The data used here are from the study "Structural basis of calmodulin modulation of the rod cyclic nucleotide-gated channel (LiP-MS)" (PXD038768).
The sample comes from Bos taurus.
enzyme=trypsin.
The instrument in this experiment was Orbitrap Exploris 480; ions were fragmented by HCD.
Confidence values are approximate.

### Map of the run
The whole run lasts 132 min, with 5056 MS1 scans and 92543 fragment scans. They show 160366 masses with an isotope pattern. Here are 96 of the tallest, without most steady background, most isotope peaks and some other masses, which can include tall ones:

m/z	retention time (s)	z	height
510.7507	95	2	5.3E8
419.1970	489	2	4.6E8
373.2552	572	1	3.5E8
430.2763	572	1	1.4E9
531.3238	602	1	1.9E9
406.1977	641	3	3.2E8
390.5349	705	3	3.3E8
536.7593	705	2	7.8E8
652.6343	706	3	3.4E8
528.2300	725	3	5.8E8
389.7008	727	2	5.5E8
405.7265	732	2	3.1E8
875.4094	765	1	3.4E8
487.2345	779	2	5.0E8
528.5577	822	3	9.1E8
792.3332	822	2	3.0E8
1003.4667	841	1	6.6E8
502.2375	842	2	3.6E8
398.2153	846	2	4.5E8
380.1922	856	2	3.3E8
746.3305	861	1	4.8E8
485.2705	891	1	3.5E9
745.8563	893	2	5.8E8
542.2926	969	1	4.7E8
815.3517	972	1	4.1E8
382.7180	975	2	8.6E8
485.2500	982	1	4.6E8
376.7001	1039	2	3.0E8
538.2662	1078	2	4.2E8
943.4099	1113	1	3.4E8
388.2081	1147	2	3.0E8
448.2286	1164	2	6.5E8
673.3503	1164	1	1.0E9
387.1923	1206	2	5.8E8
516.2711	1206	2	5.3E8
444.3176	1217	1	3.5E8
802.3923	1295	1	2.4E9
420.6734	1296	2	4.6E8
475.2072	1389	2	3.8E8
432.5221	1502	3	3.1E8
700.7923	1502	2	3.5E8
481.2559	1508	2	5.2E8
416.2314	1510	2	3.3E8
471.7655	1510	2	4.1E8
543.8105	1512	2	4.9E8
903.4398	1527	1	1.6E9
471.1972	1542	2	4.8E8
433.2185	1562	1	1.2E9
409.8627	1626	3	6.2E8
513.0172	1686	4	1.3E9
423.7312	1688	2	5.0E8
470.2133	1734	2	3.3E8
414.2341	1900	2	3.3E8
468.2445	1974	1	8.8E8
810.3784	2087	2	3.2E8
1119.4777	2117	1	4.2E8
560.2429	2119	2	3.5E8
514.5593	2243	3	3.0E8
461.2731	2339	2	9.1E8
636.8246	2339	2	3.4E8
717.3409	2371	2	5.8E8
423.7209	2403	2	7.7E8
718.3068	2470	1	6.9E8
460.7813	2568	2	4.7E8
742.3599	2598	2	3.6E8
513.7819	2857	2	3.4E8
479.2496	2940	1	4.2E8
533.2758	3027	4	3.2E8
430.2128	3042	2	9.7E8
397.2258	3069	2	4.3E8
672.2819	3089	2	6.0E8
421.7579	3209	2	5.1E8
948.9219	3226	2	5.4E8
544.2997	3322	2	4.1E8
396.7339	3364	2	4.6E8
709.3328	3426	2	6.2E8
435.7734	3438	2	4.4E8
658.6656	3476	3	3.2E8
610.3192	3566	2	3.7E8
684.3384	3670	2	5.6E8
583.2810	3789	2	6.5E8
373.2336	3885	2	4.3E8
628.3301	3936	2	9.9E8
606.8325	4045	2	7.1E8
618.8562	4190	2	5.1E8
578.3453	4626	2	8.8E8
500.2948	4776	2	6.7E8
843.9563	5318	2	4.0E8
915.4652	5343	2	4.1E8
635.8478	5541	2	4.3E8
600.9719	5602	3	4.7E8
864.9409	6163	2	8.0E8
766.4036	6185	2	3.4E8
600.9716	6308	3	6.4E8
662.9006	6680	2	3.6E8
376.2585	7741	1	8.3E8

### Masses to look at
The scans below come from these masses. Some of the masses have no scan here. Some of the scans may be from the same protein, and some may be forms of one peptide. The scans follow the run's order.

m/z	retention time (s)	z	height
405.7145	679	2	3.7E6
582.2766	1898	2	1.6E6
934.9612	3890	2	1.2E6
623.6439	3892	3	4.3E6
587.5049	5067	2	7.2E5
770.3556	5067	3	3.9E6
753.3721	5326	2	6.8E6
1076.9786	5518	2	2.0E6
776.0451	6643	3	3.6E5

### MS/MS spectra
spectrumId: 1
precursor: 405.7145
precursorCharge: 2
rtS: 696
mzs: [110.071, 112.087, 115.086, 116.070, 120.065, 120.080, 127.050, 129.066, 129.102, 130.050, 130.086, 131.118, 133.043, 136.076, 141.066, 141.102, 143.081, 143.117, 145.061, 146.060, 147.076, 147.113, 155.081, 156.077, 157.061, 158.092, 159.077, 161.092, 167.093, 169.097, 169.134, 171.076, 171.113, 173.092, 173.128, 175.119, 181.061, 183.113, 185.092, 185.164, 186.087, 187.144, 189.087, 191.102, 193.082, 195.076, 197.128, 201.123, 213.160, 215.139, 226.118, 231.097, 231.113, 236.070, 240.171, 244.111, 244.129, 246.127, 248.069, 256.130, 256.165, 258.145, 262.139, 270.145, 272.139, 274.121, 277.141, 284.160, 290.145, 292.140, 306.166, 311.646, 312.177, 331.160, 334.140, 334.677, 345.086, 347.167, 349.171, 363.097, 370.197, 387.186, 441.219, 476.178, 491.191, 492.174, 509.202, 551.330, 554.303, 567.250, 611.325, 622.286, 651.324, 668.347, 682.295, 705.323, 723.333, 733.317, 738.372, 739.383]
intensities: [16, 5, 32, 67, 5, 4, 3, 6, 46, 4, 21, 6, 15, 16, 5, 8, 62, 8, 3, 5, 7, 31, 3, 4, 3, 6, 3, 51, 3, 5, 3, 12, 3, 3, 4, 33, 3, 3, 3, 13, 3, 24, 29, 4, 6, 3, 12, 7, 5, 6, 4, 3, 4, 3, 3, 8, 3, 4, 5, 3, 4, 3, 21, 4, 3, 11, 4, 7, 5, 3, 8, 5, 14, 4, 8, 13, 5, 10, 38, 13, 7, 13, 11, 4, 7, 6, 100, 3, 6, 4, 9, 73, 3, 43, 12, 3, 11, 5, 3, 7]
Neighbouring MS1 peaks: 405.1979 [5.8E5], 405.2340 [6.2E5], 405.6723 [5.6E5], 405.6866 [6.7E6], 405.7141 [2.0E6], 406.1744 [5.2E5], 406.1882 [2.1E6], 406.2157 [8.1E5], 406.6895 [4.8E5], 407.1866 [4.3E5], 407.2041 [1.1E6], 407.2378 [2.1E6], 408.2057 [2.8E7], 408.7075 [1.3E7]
Annotated peaks:
  175.12 y1
  312.18 y2
  441.22 y3
  554.30 y4
  611.33 y5
  306.17 y5 2+
  668.35 y6
  334.68 y6 2+
  739.38 y7
  370.20 y7 2+
  143.08 b2
  158.09 y1-NH3
  651.32 y6-NH3
  115.09 a2
  186.09 int(AGG)
  110.07 imm(H)
  112.09 imm(R-NH3)
First choice: AAGGLEHR
Reliability: very high, 99%
Protein: Cytochrome b-c1 complex subunit 1, mitochondrial (UQCRC1, P31800)

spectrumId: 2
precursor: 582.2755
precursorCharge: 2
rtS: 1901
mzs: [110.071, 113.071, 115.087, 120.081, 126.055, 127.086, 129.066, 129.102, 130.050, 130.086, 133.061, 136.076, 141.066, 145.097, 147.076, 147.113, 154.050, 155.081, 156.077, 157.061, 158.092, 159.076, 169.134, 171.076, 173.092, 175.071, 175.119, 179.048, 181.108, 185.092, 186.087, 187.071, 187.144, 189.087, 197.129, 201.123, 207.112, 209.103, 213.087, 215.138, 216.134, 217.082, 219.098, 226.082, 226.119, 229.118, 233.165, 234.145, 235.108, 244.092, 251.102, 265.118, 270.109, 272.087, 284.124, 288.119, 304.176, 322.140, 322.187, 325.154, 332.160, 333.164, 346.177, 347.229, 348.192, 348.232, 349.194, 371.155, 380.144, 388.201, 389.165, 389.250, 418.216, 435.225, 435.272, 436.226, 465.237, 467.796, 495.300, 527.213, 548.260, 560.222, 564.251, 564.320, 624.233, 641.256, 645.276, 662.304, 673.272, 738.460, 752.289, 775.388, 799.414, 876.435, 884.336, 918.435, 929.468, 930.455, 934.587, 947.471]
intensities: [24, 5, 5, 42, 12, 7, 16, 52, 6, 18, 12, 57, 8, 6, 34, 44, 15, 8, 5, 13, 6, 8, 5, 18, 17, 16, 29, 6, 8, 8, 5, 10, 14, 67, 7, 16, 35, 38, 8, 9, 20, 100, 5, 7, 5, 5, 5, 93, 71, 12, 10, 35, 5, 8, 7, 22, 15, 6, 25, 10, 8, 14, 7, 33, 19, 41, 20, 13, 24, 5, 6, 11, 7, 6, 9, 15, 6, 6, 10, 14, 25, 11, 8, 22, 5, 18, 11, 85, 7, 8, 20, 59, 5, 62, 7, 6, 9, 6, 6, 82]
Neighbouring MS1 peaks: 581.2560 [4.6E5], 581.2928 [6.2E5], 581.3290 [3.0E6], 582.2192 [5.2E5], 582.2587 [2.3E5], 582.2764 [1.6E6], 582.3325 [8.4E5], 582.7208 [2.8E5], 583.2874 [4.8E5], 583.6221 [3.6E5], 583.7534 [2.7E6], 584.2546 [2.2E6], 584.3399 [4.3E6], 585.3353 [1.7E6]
Annotated peaks:
  175.12 y1
  548.26 y4
  662.30 y5
  775.39 y6
  388.20 y6 2+
  876.44 y7
  947.47 y8
  217.08 b2
  288.12 b3
  389.17 b4
  158.09 y1-NH3
  645.28 y5-NH3
  929.47 y8-H2O
  465.24 y8-H2O 2+
  270.11 b3-H2O
  371.16 b4-H2O
  189.09 a2
First choice: SEATLNC(cam)NVR
Reliability: very high, 99%
Protein: Nectin cell adhesion molecule 2 (NECTIN2, A0A3Q1MRJ9)

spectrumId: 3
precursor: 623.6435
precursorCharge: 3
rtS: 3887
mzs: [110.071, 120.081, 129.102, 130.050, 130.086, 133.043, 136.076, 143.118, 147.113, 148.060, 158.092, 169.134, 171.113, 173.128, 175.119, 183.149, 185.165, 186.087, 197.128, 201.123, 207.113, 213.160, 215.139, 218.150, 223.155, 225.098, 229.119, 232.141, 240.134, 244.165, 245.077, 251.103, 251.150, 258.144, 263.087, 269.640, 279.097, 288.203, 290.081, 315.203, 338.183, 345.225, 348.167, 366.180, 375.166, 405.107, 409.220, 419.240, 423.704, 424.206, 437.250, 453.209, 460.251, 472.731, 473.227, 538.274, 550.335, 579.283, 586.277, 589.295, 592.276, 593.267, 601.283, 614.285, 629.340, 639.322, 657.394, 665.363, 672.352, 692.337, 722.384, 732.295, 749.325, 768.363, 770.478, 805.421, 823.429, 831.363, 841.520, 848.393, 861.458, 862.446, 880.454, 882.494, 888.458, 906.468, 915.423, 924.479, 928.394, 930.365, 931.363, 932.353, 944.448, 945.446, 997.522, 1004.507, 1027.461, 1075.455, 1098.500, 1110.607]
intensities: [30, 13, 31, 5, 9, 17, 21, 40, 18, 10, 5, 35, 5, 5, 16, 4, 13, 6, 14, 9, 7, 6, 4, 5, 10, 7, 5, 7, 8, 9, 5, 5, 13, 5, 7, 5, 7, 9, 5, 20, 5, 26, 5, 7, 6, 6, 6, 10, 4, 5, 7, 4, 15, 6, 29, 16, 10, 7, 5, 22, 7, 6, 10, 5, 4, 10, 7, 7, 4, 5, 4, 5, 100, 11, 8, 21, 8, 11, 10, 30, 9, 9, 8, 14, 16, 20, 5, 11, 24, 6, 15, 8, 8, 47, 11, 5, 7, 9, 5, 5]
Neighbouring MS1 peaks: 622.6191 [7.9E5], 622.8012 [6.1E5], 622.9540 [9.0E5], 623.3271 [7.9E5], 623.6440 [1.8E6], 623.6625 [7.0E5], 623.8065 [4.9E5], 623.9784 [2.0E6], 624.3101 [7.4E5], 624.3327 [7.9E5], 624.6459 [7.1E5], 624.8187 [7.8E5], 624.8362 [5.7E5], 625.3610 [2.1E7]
Annotated peaks:
  175.12 y1
  232.14 y2
  345.23 y3
  460.25 y4
  589.30 y5
  749.33 y6
  375.17 y6 2+
  848.39 y7
  945.45 y8
  473.23 y8 2+
  213.16 b2
  437.25 b4
  550.34 b5
  665.36 b6
  722.38 b7
  823.43 b8
  924.48 b9
  158.09 y1-NH3
  732.30 y6-NH3
  831.36 y7-NH3
  419.24 b4-H2O
  805.42 b8-H2O
  906.47 b9-H2O
  185.17 a2
  338.18 int(SHL)
  366.18 int(HLD)
  405.11 int(C(cam)ED)
  453.21 int(SHLD)
  110.07 imm(H)
  133.04 imm(C(cam))
First choice: LVSHLDGTTPVC(cam)EDIGR
Reliability: very high, 99%
Protein: Cytochrome b-c1 complex subunit 1, mitochondrial (UQCRC1, P31800)

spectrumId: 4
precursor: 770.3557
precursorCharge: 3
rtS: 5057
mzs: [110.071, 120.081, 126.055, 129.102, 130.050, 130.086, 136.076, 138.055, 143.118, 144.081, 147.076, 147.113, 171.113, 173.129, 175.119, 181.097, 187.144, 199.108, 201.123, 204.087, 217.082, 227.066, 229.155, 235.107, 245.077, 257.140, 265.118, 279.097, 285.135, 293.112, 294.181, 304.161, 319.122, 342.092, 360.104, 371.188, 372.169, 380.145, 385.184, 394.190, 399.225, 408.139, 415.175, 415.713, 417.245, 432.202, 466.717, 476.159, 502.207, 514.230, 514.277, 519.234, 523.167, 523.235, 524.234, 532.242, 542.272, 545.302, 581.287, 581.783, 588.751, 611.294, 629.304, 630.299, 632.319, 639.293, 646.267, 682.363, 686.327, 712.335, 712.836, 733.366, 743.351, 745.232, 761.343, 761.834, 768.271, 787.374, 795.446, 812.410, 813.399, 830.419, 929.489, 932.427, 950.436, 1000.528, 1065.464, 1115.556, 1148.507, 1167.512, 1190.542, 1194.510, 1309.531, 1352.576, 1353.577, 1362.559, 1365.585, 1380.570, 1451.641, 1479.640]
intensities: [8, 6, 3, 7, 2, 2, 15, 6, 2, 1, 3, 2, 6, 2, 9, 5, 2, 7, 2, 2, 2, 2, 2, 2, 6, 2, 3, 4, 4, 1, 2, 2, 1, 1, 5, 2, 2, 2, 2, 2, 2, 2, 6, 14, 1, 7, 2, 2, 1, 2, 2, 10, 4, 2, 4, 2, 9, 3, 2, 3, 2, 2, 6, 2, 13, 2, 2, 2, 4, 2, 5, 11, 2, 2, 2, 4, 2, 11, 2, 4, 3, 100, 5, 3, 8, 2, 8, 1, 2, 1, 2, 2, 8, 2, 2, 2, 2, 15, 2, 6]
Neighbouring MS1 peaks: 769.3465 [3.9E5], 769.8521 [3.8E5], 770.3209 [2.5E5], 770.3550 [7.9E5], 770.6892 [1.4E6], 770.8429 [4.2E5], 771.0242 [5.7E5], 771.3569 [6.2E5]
Annotated peaks:
  175.12 y1
  432.20 y3
  519.23 y4
  632.32 y5
  733.37 y6
  830.42 y7
  415.71 y7 2+
  929.49 y8
  1000.53 y9
  1115.56 y10
  285.14 b2
  372.17 b3
  542.27 b5
  629.30 b6
  686.33 b7
  787.37 b8
  394.19 b8 2+
  950.44 b9
  1065.46 b10
  1194.51 b11
  1309.53 b12
  1380.57 b13
  1479.64 b14
  415.18 y3-NH3
  502.21 y4-NH3
  812.41 y7-H2O
  813.40 y7-NH3
  611.29 b6-H2O
  385.18 b8-H2O 2+
  932.43 b9-H2O
  466.72 b9-H2O 2+
  524.23 b10-H2O 2+
  588.75 b11-H2O 2+
  646.27 b12-H2O 2+
  1362.56 b13-H2O
  257.14 a2
  514.28 a5
  1352.58 a13
  1451.64 a14
  143.12 int(GL-CO)
  171.11 int(GL)
  173.13 int(LS-CO)
  181.10 int(PT-H2O)
  199.11 int(PT)
  201.12 int(LS)
  217.08 int(DE-CO)
  227.07 int(DE-H2O)
  235.11 int(FS)
  245.08 int(DE)
  265.12 int(TY)
  279.10 int(YD)
  342.09 int(DED-H2O)
  360.10 int(DED)
  380.15 int(TYD)
  399.23 int(PTLS)
  408.14 int(YDE)
  523.17 int(YDED)
  110.07 imm(H)
  120.08 imm(F)
  136.08 imm(Y)
  1353.58 a13 isotope
First choice: HFSGLSGTYDEDAVPTLSPC(cam)R
Reliability: very high, 99%
Protein: Cytochrome b-c1 complex subunit 1, mitochondrial (UQCRC1, P31800)

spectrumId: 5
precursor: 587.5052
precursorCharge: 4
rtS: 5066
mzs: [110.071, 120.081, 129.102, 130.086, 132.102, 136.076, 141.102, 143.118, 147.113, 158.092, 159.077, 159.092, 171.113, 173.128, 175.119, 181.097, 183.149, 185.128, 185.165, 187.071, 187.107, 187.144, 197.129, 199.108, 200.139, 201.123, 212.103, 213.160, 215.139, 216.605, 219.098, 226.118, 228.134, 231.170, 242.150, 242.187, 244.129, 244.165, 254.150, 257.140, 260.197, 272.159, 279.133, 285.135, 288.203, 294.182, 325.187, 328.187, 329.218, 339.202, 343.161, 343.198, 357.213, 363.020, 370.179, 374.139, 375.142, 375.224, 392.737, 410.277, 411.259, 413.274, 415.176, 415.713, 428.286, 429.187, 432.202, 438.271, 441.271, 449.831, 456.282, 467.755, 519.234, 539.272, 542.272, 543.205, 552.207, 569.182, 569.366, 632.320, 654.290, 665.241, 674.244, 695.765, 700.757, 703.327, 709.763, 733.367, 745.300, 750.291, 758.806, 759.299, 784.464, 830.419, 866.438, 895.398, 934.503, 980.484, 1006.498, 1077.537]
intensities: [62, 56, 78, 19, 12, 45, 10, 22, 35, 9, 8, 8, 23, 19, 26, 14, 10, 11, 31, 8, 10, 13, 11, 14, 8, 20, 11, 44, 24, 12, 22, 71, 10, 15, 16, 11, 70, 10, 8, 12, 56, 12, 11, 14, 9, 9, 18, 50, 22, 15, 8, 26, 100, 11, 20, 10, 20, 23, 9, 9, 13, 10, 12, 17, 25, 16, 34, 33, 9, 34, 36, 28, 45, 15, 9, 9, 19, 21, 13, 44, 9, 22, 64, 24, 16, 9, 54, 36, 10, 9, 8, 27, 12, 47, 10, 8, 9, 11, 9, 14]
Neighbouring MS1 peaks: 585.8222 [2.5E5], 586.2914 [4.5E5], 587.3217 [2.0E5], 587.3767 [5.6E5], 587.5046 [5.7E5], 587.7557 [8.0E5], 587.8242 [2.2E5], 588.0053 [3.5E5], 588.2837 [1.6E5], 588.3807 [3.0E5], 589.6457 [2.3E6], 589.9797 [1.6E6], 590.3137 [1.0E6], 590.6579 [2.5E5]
Against scan 4, this peptide measures about 37.95 Da heavier. The peaks in common include scan 4's b5, y1, y3, y4, y5, y6, y7 and y7 2+.
Annotated peaks:
  175.12 y1
  432.20 y3
  216.61 y3 2+
  519.23 y4
  632.32 y5
  733.37 y6
  830.42 y7
  415.71 y7 2+
  285.14 b2
  429.19 b4
  542.27 b5
  552.21 b10 2+
  674.24 b12 2+
  709.76 b13 2+
  759.30 b14 2+
  158.09 y1-NH3
  415.18 y3-NH3
  543.21 b10-H2O 2+
  665.24 b12-H2O 2+
  700.76 b13-H2O 2+
  750.29 b14-H2O 2+
  257.14 a2
  411.26 int(VPTL)
  110.07 imm(H)
  120.08 imm(F)
  136.08 imm(Y)
First choice: HFSGLSGTYDEDAVPTLSPC(cam)R with a calcium ion in place of two protons (+37.947 Da); the site is not settled
Reliability: high, 90%
Protein: Cytochrome b-c1 complex subunit 1, mitochondrial (UQCRC1, P31800)

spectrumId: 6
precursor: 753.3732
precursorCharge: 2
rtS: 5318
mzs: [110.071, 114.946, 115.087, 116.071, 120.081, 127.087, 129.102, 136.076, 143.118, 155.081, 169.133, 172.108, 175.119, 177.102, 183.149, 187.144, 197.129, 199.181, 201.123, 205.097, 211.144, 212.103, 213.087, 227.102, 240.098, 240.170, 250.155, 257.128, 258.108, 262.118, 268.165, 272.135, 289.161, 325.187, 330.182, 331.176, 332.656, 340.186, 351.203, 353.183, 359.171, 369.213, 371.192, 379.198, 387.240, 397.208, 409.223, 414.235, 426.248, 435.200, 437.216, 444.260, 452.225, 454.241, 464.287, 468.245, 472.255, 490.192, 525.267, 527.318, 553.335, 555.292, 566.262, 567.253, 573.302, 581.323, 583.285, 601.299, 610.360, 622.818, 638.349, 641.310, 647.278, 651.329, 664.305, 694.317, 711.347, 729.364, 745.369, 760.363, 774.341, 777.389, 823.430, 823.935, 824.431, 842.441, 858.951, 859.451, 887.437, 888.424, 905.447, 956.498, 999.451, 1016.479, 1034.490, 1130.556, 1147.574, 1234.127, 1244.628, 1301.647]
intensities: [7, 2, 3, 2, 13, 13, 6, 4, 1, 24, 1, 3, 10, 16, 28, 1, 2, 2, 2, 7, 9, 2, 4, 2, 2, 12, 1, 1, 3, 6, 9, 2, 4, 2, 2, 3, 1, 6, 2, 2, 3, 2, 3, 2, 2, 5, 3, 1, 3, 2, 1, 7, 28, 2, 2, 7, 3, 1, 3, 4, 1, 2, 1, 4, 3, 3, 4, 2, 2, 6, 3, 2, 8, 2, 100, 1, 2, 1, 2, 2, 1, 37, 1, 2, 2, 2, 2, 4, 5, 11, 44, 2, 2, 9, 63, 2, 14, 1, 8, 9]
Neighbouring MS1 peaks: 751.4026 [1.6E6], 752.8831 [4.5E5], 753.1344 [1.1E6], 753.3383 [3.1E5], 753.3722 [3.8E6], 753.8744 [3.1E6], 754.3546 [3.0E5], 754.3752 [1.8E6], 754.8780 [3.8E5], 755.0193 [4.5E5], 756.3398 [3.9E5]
Annotated peaks:
  175.12 y1
  289.16 y2
  452.23 y3
  567.25 y4
  664.31 y5
  777.39 y6
  905.45 y7
  1034.49 y8
  1147.57 y9
  1244.63 y10
  622.82 y10 2+
  1301.65 y11
  651.33 y11 2+
  205.10 b2
  262.12 b3
  359.17 b4
  472.26 b5
  601.30 b6
  729.36 b7
  842.44 b8
  272.14 y2-NH3
  435.20 y3-NH3
  647.28 y5-NH3
  760.36 y6-NH3
  887.44 y7-H2O
  888.42 y7-NH3
  1016.48 y8-H2O
  1130.56 y9-NH3
  454.24 b5-H2O
  583.29 b6-H2O
  711.35 b7-H2O
  824.43 b8-H2O
  177.10 a2
  331.18 a4
  444.26 a5
  573.30 a6
  127.09 int(GP-CO)
  155.08 int(GP)
  183.15 int(PI-CO)
  211.14 int(PI)
  213.09 int(PD)
  240.10 int(EQ-H2O)
  258.11 int(EQ)
  268.17 int(GPI)
  340.19 int(PIE)
  353.18 int(IEQ-H2O)
  371.19 int(IEQ)
  397.21 int(GPIE)
  468.25 int(PIEQ)
  490.19 int(PDYN)
  120.08 imm(F)
  136.08 imm(Y)
First choice: GFGPIEQLPDYNR
Reliability: very high, 99%
Protein: Cytochrome b-c1 complex subunit 1, mitochondrial (UQCRC1, P31800)

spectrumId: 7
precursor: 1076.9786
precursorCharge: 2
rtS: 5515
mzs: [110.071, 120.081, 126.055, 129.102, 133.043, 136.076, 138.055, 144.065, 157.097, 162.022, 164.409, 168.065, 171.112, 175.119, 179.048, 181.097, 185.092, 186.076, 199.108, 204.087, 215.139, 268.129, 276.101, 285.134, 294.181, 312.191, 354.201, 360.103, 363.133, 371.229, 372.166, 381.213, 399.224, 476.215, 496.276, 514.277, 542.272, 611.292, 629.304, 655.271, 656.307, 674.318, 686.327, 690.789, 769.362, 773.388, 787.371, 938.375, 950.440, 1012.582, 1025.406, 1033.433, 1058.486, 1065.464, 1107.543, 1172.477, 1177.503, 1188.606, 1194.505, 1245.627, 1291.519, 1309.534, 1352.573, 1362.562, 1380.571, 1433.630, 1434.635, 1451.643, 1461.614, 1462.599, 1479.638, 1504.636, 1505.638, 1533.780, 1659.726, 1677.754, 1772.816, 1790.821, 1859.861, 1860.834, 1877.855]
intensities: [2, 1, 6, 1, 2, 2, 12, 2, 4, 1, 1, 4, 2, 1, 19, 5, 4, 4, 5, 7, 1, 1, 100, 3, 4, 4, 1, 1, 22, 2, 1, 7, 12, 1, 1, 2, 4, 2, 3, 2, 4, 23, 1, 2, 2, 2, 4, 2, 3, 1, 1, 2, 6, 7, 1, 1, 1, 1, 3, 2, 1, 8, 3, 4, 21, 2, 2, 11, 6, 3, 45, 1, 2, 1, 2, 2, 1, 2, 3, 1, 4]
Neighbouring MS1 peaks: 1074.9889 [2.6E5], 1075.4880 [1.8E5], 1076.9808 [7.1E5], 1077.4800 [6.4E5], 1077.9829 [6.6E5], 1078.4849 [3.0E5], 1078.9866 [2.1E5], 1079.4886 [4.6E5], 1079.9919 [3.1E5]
Relative to scan 4, the neutral mass is about 156.10 Da lighter. Shared peaks include scan 4's b7, b8, b9, b10, b11, b12, b13 and b14. Shifted by that mass: scan 4's y3 to 276.10 (y2 here), y4 to 363.13 (y3 here), y5 to 476.22 (y4 here), y7 to 674.32 (y6 here), y8 to 773.39 (y7 here).
Annotated peaks:
  179.05 y1
  276.10 y2
  363.13 y3
  476.22 y4
  674.32 y6
  773.39 y7
  285.13 b2
  372.17 b3
  542.27 b5
  629.30 b6
  686.33 b7
  787.37 b8
  950.44 b9
  1065.46 b10
  1194.51 b11
  1309.53 b12
  655.27 b12 2+
  1380.57 b13
  690.79 b13 2+
  1479.64 b14
  1790.82 b17
  1877.86 b18
  656.31 y6-H2O
  611.29 b6-H2O
  769.36 b8-H2O
  1291.52 b12-H2O
  1362.56 b13-H2O
  1659.73 b16-H2O
  1772.82 b17-H2O
  514.28 a5
  1352.57 a13
  1451.64 a14
  157.10 int(SP-CO)
  171.11 int(GL)
  181.10 int(PT-H2O)
  185.09 int(SP)
  199.11 int(PT)
  215.14 int(TL)
  294.18 int(PTL-H2O)
  312.19 int(PTL)
  360.10 int(DED)
  399.22 int(PTLS)
  496.28 int(PTLSP)
  110.07 imm(H)
  120.08 imm(F)
  133.04 imm(C(cam))
  136.08 imm(Y)
First choice: HFSGLSGTYDEDAVPTLSPC(cam)
Reliability: very high, 99%
Protein: Cytochrome b-c1 complex subunit 1, mitochondrial (UQCRC1, P31800)

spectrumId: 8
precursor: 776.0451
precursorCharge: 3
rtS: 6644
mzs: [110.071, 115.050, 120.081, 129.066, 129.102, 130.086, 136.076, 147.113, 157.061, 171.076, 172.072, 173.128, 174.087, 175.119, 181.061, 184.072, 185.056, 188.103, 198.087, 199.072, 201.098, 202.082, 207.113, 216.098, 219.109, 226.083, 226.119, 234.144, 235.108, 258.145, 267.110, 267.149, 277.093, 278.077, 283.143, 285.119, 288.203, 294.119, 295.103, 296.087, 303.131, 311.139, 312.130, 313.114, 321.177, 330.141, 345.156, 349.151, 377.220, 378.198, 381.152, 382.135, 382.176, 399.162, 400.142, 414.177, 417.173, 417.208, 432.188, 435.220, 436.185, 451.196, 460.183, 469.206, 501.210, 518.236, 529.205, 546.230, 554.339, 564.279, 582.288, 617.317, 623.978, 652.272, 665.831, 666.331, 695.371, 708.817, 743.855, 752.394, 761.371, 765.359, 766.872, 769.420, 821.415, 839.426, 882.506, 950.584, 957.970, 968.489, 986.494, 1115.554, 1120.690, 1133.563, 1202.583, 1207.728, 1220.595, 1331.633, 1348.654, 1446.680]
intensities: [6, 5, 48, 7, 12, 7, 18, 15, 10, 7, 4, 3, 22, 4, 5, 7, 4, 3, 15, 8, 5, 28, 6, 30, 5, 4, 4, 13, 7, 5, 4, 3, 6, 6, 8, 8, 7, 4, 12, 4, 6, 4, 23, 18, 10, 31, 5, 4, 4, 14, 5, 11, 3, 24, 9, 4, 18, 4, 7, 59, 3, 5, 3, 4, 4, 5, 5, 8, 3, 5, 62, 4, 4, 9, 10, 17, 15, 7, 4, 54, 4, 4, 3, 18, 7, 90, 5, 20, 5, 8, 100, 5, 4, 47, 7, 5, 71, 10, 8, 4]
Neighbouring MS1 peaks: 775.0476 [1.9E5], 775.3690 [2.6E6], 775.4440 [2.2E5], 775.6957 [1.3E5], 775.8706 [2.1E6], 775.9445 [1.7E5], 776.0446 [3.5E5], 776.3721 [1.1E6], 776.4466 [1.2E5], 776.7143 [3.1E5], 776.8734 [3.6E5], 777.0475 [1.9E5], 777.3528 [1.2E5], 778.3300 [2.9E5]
Annotated peaks:
  175.12 y1
  288.20 y2
  769.42 y7
  882.51 y8
  695.37 y12 2+
  172.07 b2
  752.39 y7-NH3
  110.07 imm(H)
First choice: GNLGDTVELPC(cam)HLLPSAPEIR, carrying a calcium ion in place of two protons (+37.947 Da) at an undetermined site
Reliability: very low, 25%
Protein: Nectin cell adhesion molecule 2 (NECTIN2, A0A3Q1MRJ9), if the peptide is right

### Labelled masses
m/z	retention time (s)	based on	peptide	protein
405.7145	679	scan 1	AAGGLEHR	UQCRC1
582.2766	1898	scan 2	SEATLNC(cam)NVR	NECTIN2
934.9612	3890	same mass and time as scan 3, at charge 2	LVSHLDGTTPVC(cam)EDIGR	UQCRC1
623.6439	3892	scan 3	LVSHLDGTTPVC(cam)EDIGR	UQCRC1
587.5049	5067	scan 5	HFSGLSGTYDEDAVPTLSPC(cam)R and a calcium ion in place of two protons (+37.947 Da), position not fixed by the fragments	UQCRC1
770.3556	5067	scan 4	HFSGLSGTYDEDAVPTLSPC(cam)R	UQCRC1
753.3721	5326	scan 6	GFGPIEQLPDYNR	UQCRC1
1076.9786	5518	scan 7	HFSGLSGTYDEDAVPTLSPC(cam)	UQCRC1
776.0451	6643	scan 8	GNLGDTVELPC(cam)HLLPSAPEIR plus a calcium ion in place of two protons (+37.947 Da), site not determined (only a guess)	NECTIN2, if the peptide is right

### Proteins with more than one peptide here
- Scans 1, 3, 4, 5, 6 and 7: 5 peptides of Cytochrome b-c1 complex subunit 1, mitochondrial (UQCRC1, P31800). These scans cover residues 233-240, 249-269, 399-415 and 458-470 of its 480 residues.